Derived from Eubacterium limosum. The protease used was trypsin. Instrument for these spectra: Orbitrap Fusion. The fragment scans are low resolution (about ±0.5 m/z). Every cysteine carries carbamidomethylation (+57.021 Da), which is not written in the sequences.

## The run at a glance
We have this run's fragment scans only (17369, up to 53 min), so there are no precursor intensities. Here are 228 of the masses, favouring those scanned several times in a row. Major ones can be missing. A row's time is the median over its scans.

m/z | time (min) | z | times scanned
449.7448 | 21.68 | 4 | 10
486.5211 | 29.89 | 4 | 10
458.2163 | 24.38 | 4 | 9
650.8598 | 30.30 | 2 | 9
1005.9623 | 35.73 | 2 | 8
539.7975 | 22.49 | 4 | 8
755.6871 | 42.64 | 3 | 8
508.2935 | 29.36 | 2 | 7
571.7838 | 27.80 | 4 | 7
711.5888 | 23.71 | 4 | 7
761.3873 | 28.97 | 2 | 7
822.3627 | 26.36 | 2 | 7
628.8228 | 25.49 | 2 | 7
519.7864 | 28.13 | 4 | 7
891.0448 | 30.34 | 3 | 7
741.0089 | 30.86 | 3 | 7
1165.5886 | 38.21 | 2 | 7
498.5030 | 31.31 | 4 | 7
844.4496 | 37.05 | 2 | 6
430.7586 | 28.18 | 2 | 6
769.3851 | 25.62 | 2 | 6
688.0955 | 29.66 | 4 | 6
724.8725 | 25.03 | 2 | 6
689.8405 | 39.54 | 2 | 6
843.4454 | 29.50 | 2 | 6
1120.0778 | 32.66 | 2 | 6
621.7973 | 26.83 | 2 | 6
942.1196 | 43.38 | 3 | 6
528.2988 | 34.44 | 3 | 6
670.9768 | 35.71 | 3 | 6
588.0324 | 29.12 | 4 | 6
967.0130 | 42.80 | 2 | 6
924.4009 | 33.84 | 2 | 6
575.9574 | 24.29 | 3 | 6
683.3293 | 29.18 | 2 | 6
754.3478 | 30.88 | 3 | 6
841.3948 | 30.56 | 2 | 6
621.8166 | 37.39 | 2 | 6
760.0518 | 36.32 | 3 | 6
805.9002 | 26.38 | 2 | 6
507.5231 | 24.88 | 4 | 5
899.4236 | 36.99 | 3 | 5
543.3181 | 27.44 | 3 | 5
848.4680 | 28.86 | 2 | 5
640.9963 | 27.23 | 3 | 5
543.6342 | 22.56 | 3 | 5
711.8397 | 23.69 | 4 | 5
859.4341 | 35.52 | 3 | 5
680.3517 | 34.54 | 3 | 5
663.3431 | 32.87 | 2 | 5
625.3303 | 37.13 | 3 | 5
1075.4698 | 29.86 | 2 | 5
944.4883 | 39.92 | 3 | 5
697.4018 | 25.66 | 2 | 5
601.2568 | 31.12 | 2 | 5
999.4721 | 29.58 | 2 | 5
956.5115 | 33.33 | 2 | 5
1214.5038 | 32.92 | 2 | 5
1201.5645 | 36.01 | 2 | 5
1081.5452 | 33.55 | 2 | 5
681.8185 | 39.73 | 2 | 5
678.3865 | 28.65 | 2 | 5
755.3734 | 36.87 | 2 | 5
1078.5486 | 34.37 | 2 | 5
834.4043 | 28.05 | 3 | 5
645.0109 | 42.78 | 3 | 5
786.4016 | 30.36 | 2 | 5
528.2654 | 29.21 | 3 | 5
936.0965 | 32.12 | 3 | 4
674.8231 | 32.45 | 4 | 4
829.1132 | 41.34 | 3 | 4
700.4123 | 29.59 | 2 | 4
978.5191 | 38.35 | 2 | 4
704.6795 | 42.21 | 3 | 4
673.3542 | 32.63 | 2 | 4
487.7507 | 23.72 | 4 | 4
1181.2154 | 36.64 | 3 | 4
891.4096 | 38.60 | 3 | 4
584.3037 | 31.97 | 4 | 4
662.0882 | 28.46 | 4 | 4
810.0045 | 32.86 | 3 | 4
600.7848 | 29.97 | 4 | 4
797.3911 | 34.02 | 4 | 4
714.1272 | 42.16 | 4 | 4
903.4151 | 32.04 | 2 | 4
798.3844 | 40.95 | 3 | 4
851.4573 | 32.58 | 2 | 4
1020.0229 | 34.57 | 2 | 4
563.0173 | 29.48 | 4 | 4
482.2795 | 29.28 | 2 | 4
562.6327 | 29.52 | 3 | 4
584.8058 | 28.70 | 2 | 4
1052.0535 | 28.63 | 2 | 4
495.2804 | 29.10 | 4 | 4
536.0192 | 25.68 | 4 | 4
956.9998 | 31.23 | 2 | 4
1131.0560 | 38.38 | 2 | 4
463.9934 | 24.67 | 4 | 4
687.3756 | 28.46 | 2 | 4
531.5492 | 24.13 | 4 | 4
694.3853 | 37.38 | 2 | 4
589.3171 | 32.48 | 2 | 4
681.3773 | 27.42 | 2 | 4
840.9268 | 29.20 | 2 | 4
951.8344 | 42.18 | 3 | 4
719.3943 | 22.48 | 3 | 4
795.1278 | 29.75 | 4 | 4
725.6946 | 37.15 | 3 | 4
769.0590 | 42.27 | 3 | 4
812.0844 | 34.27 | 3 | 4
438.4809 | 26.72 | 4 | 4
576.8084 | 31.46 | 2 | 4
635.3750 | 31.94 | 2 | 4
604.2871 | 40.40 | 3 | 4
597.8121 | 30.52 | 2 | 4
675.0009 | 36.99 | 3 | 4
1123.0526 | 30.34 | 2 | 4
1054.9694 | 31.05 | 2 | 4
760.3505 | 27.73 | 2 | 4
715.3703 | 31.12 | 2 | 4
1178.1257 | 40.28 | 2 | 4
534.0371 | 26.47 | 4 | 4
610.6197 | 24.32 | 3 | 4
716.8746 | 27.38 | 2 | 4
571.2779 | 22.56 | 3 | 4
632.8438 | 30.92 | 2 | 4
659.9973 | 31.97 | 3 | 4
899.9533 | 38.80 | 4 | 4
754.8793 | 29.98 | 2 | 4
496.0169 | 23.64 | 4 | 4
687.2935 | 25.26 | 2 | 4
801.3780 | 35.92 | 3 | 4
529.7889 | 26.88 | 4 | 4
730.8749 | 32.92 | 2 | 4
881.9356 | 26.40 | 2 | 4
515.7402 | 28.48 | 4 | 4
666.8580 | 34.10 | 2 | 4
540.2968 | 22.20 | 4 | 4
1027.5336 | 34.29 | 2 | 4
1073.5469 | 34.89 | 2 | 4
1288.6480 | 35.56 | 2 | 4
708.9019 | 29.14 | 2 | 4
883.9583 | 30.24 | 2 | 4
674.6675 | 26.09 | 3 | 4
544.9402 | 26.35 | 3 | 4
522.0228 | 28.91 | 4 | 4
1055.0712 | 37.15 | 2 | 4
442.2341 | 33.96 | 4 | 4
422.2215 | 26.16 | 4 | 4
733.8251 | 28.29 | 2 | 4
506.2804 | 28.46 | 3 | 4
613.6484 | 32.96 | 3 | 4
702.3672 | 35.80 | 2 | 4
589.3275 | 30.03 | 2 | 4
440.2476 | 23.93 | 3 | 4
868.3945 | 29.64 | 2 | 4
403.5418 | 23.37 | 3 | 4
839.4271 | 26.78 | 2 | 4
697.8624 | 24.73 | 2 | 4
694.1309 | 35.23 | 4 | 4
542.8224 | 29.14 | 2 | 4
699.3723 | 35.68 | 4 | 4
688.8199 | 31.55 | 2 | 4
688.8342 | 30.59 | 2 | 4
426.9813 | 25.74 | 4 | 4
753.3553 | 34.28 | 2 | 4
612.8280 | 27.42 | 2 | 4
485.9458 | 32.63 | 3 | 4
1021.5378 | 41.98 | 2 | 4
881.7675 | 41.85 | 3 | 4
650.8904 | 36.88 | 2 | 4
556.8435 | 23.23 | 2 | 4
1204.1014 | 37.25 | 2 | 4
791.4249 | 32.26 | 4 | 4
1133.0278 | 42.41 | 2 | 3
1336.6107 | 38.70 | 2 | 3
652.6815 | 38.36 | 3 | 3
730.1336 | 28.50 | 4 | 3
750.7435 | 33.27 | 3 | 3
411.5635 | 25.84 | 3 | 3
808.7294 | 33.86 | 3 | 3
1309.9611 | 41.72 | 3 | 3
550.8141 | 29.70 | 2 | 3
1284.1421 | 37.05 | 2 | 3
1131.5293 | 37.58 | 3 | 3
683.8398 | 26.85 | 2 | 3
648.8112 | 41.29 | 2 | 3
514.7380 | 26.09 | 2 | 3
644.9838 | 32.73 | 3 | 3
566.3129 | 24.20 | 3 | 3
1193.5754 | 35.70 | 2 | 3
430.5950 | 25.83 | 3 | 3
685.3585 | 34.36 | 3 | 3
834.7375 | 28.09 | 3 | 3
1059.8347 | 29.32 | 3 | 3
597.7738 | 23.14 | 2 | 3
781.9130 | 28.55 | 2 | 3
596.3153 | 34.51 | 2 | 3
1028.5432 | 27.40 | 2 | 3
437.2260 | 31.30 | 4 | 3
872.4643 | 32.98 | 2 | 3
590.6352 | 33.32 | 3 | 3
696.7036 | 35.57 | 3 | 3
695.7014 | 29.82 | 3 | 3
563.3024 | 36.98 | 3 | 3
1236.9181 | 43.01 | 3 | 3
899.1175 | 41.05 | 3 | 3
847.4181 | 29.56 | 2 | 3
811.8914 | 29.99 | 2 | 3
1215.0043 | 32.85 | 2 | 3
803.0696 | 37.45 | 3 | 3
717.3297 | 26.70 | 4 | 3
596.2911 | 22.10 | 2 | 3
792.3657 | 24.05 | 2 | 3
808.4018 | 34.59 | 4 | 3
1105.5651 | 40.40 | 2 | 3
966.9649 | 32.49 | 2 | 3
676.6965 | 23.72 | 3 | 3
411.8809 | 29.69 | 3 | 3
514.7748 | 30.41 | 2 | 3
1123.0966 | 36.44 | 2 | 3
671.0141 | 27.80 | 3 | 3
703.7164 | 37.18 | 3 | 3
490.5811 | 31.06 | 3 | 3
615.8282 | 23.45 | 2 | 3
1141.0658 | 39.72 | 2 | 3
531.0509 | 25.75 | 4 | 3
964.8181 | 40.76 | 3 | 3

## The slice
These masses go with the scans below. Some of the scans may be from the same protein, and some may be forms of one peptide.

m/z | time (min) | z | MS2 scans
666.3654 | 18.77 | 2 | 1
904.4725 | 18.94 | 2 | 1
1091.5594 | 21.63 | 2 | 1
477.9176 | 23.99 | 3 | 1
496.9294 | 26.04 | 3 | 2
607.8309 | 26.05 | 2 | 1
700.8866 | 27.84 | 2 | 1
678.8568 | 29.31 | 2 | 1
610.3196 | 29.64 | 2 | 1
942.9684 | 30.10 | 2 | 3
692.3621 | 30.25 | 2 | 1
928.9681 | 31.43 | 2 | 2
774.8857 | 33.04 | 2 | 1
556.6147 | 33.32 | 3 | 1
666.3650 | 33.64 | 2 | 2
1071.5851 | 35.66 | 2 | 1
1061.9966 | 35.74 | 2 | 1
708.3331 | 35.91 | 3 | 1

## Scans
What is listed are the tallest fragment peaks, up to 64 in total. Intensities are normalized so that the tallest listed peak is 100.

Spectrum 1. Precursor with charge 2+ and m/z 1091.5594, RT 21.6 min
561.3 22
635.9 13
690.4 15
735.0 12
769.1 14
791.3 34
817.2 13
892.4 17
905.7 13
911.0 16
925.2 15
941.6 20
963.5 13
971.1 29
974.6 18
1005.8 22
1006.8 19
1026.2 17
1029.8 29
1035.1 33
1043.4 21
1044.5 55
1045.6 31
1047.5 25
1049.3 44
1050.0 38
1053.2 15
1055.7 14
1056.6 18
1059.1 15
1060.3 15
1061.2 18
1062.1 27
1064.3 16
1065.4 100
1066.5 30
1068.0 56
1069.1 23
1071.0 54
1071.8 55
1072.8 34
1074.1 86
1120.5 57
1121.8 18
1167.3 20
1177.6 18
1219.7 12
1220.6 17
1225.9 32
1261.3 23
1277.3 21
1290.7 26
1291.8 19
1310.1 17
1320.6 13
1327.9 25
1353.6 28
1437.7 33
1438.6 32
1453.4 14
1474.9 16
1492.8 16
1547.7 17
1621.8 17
Identified fragments: 1120.5 y9+, 1044.5 b10-H2O+, 791.3 y6+, 1437.7 y12+, 1438.6 y12+ 13C, 1045.6 b10-H2O+ 13C, 1290.7 y11+ or b12+, 561.3 y4+, 1177.6 b11+, 1621.8 b15+, 892.4 b8+ or y7+, 1492.8 b14+, 690.4 y5+, 963.5 b9+, 1219.7 y10+
Candidate sequences:
* SLLDSTQFAVDLTTECILR (almost certain, 99%)
Protein: pyridoxal kinase (B2M23_18335, A0AAC9QX33)

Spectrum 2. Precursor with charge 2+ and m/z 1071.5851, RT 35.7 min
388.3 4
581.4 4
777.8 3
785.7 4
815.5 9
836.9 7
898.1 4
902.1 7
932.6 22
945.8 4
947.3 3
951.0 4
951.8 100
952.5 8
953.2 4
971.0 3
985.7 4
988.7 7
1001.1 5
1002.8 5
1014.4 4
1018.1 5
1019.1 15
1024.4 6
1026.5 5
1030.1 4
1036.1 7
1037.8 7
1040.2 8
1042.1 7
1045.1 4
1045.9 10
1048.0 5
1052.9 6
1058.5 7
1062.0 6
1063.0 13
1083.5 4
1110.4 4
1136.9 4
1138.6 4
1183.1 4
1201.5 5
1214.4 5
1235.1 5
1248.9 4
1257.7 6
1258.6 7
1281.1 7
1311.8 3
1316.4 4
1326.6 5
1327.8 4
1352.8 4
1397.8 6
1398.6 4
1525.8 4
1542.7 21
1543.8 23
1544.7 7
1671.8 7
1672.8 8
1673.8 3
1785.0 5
Identified fragments: no assignments
Candidate sequences: no confident match

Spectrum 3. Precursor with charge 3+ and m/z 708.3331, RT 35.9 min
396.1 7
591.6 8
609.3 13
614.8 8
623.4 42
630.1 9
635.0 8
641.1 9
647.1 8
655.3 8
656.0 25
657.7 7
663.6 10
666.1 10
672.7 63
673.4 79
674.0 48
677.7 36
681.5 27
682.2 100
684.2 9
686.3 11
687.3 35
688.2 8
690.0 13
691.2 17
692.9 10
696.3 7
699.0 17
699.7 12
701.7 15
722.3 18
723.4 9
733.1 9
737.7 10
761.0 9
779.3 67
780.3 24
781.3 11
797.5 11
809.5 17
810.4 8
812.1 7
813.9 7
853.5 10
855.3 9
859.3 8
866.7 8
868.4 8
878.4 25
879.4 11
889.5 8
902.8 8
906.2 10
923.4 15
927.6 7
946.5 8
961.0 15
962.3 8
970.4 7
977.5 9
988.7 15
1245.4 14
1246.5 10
Identified fragments: 779.3 y7+, 672.7 b12++, 623.4 b11++, 878.4 y8+, 780.3 y7+ 13C, 722.3 y6+, 691.2 y13++, 809.5 b15++, 923.4 b17++, 1245.4 b11+, 879.4 y8+ 13C, 1246.5 b11+ 13C, 723.4 y6+ 13C, 855.3 b7+ or y16++, 977.5 y9+, 635.0 y12++, 396.1 b3-H2O+
Candidate sequences:
* YSYPACLAYGVVGDTDIMK (highly likely, 90%)
Protein: 3-dehydroquinate synthase (B2M23_04035, A0AAC9QSI9)

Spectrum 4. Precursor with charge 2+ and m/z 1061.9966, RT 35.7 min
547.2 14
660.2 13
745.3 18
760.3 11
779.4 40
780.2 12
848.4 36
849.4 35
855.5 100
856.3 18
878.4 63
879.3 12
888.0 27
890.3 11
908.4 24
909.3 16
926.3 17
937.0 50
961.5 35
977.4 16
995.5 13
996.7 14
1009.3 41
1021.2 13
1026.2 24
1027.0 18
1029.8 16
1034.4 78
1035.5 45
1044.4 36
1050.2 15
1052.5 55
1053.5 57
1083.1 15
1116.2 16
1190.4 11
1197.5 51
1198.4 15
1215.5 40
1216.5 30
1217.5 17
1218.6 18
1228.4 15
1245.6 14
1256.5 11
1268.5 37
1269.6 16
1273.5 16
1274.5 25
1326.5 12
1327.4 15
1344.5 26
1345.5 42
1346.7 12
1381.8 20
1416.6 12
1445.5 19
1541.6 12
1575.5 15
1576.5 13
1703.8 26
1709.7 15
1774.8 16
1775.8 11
The same neutral mass as scan 3, at another charge and at about the same time. Shared peaks include scan 3's b11+, y7+, y8+ and y9+.
Identified fragments: 855.5 y16++, 1034.4 y10+, 878.4 y8+, 1197.5 y11+, 937.0 y17++, 1035.5 y10+ 13C, 779.4 y7+, 1268.5 y12+, 1344.5 b12+, 908.4 b8-H2O+, 1381.8 y13+, 926.3 b8+, 1269.6 y12+ 13C, 977.4 y9+, 909.3 b8-H2O+ 13C, 1198.4 y11+ 13C, 1709.7 y16+, 1245.6 b11+, 1541.6 y14+, 879.3 y8+ 13C, 1326.5 b12-H2O+, 780.2 y7+ 13C
Candidate sequences:
* YSYPACLAYGVVGDTDIMK (almost certain, 99%)
Protein: 3-dehydroquinate synthase (B2M23_04035, A0AAC9QSI9)

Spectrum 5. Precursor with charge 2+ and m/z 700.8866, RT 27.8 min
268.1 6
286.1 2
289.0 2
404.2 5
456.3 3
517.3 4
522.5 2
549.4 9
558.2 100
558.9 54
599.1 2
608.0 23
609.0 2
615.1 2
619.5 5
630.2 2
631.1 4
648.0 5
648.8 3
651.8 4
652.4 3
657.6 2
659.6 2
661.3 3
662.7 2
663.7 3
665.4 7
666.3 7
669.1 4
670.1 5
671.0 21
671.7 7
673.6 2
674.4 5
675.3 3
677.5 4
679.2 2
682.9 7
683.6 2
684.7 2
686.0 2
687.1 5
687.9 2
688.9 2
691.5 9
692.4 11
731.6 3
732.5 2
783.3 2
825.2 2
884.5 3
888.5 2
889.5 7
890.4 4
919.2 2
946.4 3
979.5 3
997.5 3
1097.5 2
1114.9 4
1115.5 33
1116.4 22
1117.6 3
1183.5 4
Identified fragments: no assignments
Candidate sequences: unassigned

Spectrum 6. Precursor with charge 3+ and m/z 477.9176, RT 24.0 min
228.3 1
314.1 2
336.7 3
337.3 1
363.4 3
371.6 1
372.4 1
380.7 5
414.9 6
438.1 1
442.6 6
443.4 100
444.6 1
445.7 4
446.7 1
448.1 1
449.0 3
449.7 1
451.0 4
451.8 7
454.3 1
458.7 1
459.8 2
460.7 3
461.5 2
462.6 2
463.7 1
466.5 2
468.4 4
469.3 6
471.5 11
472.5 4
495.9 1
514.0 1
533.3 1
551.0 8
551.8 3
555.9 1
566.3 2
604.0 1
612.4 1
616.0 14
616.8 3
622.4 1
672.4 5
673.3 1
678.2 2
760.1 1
Identified fragments: 443.4 y11-H2O+++ or y11-NH3+++, 616.0 y10++, 471.5 y8++, 551.0 y9++, 414.9 y7++, 672.4 y6+, 380.7 b6++, 336.7 y6++, 673.3 y6+ 13C
Candidate sequences:
* SNECLRPVSITR (almost certain, 99%)
Protein: Ribonuclease PH (rph, A0ABT5UP57)

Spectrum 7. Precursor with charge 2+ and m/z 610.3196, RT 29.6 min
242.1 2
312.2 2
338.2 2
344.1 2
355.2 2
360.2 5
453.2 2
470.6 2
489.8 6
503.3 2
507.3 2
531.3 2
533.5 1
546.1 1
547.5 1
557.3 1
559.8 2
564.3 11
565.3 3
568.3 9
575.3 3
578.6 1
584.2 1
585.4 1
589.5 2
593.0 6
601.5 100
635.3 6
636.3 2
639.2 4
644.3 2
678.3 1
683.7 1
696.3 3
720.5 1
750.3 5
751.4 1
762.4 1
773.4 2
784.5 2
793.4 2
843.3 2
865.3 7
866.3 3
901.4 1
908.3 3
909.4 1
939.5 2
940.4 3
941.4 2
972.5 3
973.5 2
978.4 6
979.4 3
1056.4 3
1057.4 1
Identified fragments: 601.5 parent-H2O++, 564.3 y5+, 568.3 b5-NH3+, 865.3 y8+, 635.3 y6+, 978.4 y9+, 489.8 y9++, 360.2 y3+, 750.3 y7+, 639.2 b6-NH3+, 866.3 y8+ 13C, 565.3 y5+ 13C, 1056.4 b10-NH3+, 696.3 b7-NH3+, 979.4 y9+ 13C, 453.2 b4-NH3+, 355.2 b3+, 636.3 y6+ 13C, 507.3 y4+, 751.4 y7+ 13C, 1057.4 b10-NH3+ 13C
Candidate sequences:
* QLLDDAGFNVK (almost certain, 99%)
Protein: 3-dehydroquinate synthase (B2M23_04035, A0AAC9QSI9)

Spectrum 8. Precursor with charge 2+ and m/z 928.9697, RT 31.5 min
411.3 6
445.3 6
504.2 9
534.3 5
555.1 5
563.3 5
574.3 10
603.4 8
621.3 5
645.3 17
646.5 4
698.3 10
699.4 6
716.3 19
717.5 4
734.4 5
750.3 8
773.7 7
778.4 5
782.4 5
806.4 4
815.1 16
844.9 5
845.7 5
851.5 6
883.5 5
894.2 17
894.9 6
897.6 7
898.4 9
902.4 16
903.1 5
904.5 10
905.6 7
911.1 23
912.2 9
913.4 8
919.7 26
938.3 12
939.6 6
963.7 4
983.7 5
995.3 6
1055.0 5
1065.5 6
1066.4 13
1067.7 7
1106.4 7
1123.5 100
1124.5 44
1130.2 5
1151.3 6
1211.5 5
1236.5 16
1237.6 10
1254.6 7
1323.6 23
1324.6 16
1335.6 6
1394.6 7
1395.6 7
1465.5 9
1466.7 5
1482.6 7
Identified fragments: 1123.5 y10+, 1124.5 y10+ 13C, 919.7 parent-H2O++, 1323.6 y12+, 716.3 b7-H2O+, 902.4 b9-NH3+, 1236.5 y11+, 1324.6 y12+ 13C, 815.1 y15++, 1066.4 y9+, 938.3 y8+, 698.3 y13++, 1465.5 y14+ or b14-NH3+, 504.2 y4+, 750.3 y6+, 1482.6 b14+, 1395.6 y13+ 13C, 1394.6 y13+, 1254.6 b12+, 1106.4 y10-NH3+, 851.5 y7+, 1335.6 b13-H2O+, 445.3 b4-H2O+, 734.4 b7+, 534.3 b5+, 621.3 b6+, 717.5 b7-H2O+ 13C
Candidate sequences:
* EVYAASIGQSTFVEEVK (almost certain, 99%)
Protein: Uncharacterized protein (B2M23_19880, A0AAC9QXQ9)

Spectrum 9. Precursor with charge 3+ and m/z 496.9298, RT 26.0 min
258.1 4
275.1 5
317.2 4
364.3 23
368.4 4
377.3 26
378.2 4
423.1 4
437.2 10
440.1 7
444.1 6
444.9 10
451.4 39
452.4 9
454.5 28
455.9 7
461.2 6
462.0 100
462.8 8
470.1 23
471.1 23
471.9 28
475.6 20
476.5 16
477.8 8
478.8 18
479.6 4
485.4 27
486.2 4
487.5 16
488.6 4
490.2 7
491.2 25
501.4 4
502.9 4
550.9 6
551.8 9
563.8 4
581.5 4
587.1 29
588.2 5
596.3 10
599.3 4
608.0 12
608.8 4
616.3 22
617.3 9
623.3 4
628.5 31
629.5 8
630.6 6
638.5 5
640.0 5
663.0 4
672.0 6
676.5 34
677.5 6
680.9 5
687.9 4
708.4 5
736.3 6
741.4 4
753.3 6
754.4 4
Identified fragments: 451.4 y12+++, 676.5 y12++, 587.1 b10++, 377.3 y7++, 491.2 parent-H2O+++, 616.3 y6+, 608.0 y11++, 437.2 b7++, 617.3 y6+ 13C, 736.3 b6+, 753.3 y7+, 275.1 b2+, 317.2 y3+, 623.3 b5+, 501.4 y5+, 754.4 y7+ 13C
Candidate sequences:
* HHNFSIHDIAIGK (almost certain, 99%)
Protein: 3-dehydroquinate synthase (B2M23_04035, A0AAC9QSI9)

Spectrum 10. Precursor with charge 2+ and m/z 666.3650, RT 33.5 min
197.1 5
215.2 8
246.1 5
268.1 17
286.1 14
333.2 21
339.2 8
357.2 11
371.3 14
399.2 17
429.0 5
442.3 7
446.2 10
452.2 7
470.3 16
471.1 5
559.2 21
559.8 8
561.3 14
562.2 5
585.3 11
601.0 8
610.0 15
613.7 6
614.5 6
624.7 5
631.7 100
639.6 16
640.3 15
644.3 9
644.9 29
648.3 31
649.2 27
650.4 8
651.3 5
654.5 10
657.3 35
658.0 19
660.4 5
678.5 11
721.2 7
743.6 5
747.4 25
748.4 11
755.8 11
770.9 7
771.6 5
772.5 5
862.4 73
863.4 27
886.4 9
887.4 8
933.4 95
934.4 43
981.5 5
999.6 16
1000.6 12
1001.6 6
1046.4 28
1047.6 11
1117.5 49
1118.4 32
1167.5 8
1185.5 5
Identified fragments: 933.4 y8+, 862.4 y7+, 1117.5 y10+, 934.4 y8+ 13C, 657.3 parent-H2O++, 1118.4 y10+ 13C, 1046.4 y9+, 863.4 y7+ 13C, 747.4 y6+, 333.2 y3+, 559.2 y10++, 399.2 b4+, 268.1 b3-H2O+, 999.6 b9+, 470.3 b5+, 610.0 y11++, 371.3 a4+, 561.3 y5+, 286.1 b3+, 1000.6 b9+ 13C, 748.4 y6+ 13C, 1047.6 y9+ 13C, 585.3 b6+, 446.2 y4+, 886.4 b8+, 1167.5 b11-H2O+, 215.2 b2+, 452.2 b5-H2O+, 442.3 a5+, 1185.5 b11+, 562.2 y5+ 13C, 246.1 y2+, 471.1 b5+ 13C, 981.5 b9-H2O+, 197.1 b2-H2O+
Candidate sequences:
* ITALADWDLSVK (almost certain, 99%)
Protein: 3-dehydroquinate synthase (B2M23_04035, A0AAC9QSI9)

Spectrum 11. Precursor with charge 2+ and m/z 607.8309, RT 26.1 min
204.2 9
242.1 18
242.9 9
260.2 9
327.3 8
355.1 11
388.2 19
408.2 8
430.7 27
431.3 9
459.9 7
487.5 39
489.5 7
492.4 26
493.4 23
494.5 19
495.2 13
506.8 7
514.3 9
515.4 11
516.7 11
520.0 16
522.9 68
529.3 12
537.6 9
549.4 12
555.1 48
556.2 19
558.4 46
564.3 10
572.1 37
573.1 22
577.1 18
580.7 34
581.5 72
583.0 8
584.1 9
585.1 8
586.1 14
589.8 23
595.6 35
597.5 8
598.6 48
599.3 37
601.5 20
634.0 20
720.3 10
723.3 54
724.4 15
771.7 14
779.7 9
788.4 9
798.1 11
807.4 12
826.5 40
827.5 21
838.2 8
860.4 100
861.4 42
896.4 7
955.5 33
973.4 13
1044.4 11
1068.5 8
Identified fragments: 860.4 y8+, 522.9 y10++, 723.3 y7+, 598.6 parent-H2O++, 558.4 y11++, 861.4 y8+ 13C, 487.5 y9++, 430.7 y8++, 492.4 b5+, 242.1 b3+, 724.4 y7+ 13C, 495.2 y5+, 973.4 y9+, 807.4 b8+, 355.1 b4+, 1044.4 y10+, 720.3 b7+, 204.2 y2+, 1068.5 b11+, 408.2 y4+, 327.3 a4+
Candidate sequences:
* VAAIHDISGFGK (almost certain, 99%)
Protein: pyridoxal kinase (B2M23_18335, A0AAC9QX33)

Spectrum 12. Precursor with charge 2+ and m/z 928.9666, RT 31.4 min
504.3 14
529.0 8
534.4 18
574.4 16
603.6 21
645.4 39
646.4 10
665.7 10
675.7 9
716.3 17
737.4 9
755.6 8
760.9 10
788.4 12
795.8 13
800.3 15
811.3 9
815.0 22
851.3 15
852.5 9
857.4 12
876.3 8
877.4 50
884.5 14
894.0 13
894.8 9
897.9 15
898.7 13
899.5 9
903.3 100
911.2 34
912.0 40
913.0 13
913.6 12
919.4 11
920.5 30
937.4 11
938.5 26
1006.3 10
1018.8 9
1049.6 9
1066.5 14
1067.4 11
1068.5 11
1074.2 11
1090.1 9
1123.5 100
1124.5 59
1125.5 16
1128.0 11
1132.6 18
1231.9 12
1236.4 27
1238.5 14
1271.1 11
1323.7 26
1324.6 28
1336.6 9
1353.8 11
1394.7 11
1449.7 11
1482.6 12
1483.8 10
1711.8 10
Same precursor as scan 8 and at about the same time. The peaks in common include that scan's y4+, y7+, y8+, y9+, y10+, y12+, y13+ and y15++.
Identified fragments: 1123.5 y10+, 1124.5 y10+ 13C, 1236.4 y11+ or b12-H2O+, 938.5 y8+, 1323.7 y12+, 815.0 y15++, 534.4 b5+, 716.3 b7-H2O+, 851.3 y7+, 504.3 y4+, 1066.5 y9+, 1482.6 b14+, 1394.7 y13+, 1067.4 y9+ 13C, 919.4 b9+, 1353.8 b13+, 1006.3 b10+, 1336.6 b13-NH3+, 1049.6 y9-NH3+, 852.5 y7+ 13C
Candidate sequences:
* EVYAASIGQSTFVEEVK (almost certain, 99%)
Protein: Uncharacterized protein (B2M23_19880, A0AAC9QXQ9)

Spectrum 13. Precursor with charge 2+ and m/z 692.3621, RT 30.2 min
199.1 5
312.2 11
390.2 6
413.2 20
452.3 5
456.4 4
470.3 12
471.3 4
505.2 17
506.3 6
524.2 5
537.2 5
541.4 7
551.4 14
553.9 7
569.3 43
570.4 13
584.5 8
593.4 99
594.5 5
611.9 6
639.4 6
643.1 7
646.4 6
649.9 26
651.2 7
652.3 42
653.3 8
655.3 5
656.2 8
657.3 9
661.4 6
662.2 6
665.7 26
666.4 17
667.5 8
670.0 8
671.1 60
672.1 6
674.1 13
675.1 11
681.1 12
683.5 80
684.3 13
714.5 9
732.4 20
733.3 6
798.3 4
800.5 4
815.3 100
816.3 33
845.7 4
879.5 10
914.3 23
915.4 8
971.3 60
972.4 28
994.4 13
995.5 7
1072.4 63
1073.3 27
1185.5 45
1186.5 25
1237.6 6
Identified fragments: 815.3 y6+, 593.4 y10++, 683.5 parent-H2O++, 1072.4 y9+, 971.3 y8+, 1185.5 y10+, 569.3 b6+, 652.3 y5+, 816.3 y6+ 13C, 972.4 y8+ 13C, 1073.3 y9+ 13C, 1186.5 y10+ 13C, 914.3 y7+, 413.2 b4+, 732.4 b7+, 505.2 y4+, 570.4 b6+ 13C, 994.4 b9+, 470.3 b5+, 312.2 b3+, 879.5 b8+, 915.4 y7+ 13C, 653.3 y5+ 13C, 995.5 b9+ 13C, 541.4 a6+, 1237.6 b11+, 506.3 y4+ 13C, 733.3 b7+ 13C, 390.2 y3+, 452.3 b5-H2O+, 199.1 b2+, 798.3 y6-NH3+, 471.3 b5+ 13C
Candidate sequences:
* VVLTGVYFDNEK (almost certain, 99%)
Protein: pyridoxal kinase (B2M23_18335, A0AAC9QX33)

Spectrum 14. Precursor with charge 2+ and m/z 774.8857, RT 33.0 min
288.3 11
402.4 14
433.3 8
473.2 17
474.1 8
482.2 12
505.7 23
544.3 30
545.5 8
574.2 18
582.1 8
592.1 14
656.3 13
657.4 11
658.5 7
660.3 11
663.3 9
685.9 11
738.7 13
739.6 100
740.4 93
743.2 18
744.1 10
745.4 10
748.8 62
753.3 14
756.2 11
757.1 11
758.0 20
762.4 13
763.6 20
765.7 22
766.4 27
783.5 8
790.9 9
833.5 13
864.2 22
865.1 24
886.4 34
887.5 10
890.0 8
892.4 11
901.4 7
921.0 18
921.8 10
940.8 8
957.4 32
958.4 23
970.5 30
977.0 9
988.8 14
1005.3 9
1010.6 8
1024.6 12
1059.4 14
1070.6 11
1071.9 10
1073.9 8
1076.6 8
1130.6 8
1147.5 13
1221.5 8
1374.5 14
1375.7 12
Identified fragments: 886.4 y8+, 957.4 y9+, 544.3 y5+, 958.4 y9+ 13C, 765.7 parent-H2O++, 574.2 b5-H2O+, 473.2 y4+, 1059.4 b10-NH3+, 592.1 b5+, 1374.5 b13+, 1147.5 b11+, 1375.7 b13+ 13C, 892.4 b8+, 1070.6 y10+, 887.5 y8+ 13C, 1005.3 b9+, 663.3 b6+, 545.5 y5+ 13C, 1130.6 b11-NH3+, 1076.6 b10+
Candidate sequences:
* ESDFLADNLAANIR (almost certain, 99%)
Protein: Probable nitronate monooxygenase (B2M23_15220, A0AAC9W3Z6)

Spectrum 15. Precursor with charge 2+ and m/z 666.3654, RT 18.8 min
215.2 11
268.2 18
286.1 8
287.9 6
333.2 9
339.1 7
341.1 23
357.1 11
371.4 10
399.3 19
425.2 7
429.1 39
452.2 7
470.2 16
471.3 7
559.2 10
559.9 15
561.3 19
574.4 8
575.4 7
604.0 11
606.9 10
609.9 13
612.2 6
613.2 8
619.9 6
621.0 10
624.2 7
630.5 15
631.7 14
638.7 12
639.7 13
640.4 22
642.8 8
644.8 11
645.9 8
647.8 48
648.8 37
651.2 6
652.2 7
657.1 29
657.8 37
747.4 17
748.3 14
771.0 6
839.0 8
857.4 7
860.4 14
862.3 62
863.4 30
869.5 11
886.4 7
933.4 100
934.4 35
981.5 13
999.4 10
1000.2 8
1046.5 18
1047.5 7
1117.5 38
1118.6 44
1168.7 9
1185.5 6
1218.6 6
Same precursor as scan 10, but 15 min earlier. The peaks in common include that scan's y5+, y6+, y7+, y8+, y9+, y10+, y10++ and y11++.
Identified fragments: 933.4 y8+, 862.3 y7+, 1117.5 y10+, 934.4 y8+ 13C, 863.4 y7+ 13C, 561.3 y5+, 399.3 b4+, 268.2 b3-H2O+, 1046.5 y9+, 747.4 y6+, 470.2 b5+, 981.5 b9-H2O+, 609.9 y11++, 215.2 b2+, 559.2 y10++, 999.4 b9+, 333.2 y3+, 286.1 b3+, 1000.2 b9+ 13C, 1047.5 y9+ 13C, 452.2 b5-H2O+, 886.4 b8+, 1185.5 b11+, 1218.6 y11+
Candidate sequences:
* ITALADWDLSVK (almost certain, 99%)
Protein: 3-dehydroquinate synthase (B2M23_04035, A0AAC9QSI9)

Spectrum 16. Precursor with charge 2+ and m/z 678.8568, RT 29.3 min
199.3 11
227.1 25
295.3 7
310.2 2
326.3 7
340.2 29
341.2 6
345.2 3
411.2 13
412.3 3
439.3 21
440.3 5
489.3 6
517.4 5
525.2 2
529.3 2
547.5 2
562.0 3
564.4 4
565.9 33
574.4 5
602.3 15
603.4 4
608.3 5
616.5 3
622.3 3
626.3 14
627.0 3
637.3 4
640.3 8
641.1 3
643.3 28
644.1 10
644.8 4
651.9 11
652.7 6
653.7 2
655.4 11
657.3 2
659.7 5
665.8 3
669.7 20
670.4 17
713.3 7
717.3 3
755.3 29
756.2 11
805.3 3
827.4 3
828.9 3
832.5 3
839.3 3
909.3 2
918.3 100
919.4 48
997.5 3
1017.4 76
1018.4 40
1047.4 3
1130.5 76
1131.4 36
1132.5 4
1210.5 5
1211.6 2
Identified fragments: 918.3 y7+, 1130.5 y9+, 1017.4 y8+, 919.4 y7+ 13C, 1018.4 y8+ 13C, 1131.4 y9+ 13C, 565.9 y9++, 755.3 y6+, 340.2 b3+, 227.1 b2+, 439.3 b4+, 669.7 parent-H2O++, 602.3 b5+, 411.2 y3+, 756.2 y6+ 13C, 199.3 a2+, 640.3 y5+, 1210.5 b10+, 440.3 b4+ 13C, 574.4 a5+, 603.4 b5+ 13C, 412.3 y3+ 13C, 717.3 b6+, 1047.4 b9+, 832.5 b7+, 641.1 y5+ 13C, 310.2 y2+, 525.2 y4+, 1211.6 b10+ 13C
Candidate sequences:
* ILIVYDDNTYK (almost certain, 99%)
Protein: 3-dehydroquinate synthase (B2M23_04035, A0AAC9QSI9)

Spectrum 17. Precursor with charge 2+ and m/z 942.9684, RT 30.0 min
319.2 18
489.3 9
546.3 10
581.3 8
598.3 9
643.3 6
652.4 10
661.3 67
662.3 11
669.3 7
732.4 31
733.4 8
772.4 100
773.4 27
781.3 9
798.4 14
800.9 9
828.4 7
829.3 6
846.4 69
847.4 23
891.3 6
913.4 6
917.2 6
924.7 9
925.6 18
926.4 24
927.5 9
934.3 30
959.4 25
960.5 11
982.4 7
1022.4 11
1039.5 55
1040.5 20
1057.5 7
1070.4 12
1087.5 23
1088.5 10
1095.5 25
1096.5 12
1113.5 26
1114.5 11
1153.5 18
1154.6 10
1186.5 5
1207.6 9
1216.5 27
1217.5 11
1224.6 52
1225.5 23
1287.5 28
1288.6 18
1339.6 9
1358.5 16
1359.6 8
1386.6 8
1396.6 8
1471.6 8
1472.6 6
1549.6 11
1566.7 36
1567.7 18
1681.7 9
Identified fragments: no assignments
Candidate sequences: no peptide assigned

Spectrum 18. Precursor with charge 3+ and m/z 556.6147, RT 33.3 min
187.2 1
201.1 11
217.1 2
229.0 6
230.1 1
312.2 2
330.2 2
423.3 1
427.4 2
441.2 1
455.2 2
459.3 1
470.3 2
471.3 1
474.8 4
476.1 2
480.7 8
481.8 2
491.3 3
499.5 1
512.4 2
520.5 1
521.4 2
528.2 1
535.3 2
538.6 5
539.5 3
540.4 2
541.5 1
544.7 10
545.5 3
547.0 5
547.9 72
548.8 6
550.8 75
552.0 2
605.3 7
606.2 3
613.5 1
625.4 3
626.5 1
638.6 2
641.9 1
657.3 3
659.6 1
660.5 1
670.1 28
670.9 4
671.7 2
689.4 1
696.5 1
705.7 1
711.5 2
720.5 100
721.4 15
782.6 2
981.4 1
Identified fragments: 720.5 y12++, 550.8 parent-H2O+++, 547.9 y9++, 670.1 y11++, 201.1 a2+, 480.7 y12+++, 605.3 y10++, 229.0 b2+, 491.3 y8++, 535.3 b10++, 330.2 b3+
Candidate sequences:
* DLTEDLPAITEHWK (highly likely, 90%)
Protein: pyridoxal kinase (B2M23_18335, A0AAC9QX33)

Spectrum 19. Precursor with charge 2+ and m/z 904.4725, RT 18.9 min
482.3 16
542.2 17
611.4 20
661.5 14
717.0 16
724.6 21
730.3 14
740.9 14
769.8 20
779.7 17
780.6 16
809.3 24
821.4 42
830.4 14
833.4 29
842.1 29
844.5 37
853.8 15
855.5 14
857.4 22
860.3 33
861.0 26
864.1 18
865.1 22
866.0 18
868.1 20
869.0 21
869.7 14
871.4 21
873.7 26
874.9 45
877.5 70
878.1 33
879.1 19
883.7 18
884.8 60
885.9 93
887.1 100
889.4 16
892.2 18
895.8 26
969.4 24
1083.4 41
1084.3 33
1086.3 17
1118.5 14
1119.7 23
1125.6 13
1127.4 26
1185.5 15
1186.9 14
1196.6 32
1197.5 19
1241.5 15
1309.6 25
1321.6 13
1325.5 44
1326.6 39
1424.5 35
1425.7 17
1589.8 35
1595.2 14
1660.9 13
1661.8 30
Identified fragments: no assignments
Candidate sequences: no peptide assigned

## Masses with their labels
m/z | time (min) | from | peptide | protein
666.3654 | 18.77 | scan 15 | ITALADWDLSVK | 3-dehydroquinate synthase (A0AAC9QSI9)
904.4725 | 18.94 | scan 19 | unknown | -
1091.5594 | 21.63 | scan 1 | SLLDSTQFAVDLTTECILR | pyridoxal kinase (A0AAC9QX33)
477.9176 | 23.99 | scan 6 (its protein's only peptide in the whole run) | SNECLRPVSITR | rph (rests on one peptide)
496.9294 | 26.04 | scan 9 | HHNFSIHDIAIGK | 3-dehydroquinate synthase (A0AAC9QSI9)
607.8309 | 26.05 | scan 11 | VAAIHDISGFGK | pyridoxal kinase (A0AAC9QX33)
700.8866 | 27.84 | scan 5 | unknown | -
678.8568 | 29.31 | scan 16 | ILIVYDDNTYK | 3-dehydroquinate synthase (A0AAC9QSI9)
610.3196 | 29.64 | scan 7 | QLLDDAGFNVK | 3-dehydroquinate synthase (A0AAC9QSI9)
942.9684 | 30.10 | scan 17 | unknown | -
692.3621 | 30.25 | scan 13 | VVLTGVYFDNEK | pyridoxal kinase (A0AAC9QX33)
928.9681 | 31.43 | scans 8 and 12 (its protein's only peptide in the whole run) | EVYAASIGQSTFVEEVK | Uncharacterized protein (A0AAC9QXQ9) (rests on one peptide)
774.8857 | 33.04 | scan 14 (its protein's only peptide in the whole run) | ESDFLADNLAANIR | Probable nitronate monooxygenase (A0AAC9W3Z6) (rests on one peptide)
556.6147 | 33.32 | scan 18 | DLTEDLPAITEHWK | pyridoxal kinase (A0AAC9QX33)
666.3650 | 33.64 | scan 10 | ITALADWDLSVK | 3-dehydroquinate synthase (A0AAC9QSI9)
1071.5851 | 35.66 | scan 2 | unknown | -
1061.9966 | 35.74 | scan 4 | YSYPACLAYGVVGDTDIMK | 3-dehydroquinate synthase (A0AAC9QSI9)
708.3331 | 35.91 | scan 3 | YSYPACLAYGVVGDTDIMK | 3-dehydroquinate synthase (A0AAC9QSI9)

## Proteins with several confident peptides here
- Scans 1, 11, 13 and 18: 4 peptides of pyridoxal kinase (B2M23_18335, A0AAC9QX33). These scans cover residues 15-26, 65-78, 189-200 and 245-263 of its 291 residues.
- Scans 3, 4, 7, 9, 10, 15 and 16: 5 peptides of 3-dehydroquinate synthase (B2M23_04035, A0AAC9QSI9). These scans cover residues 24-36, 54-64, 72-82, 163-181 and 199-210 of its 393 residues.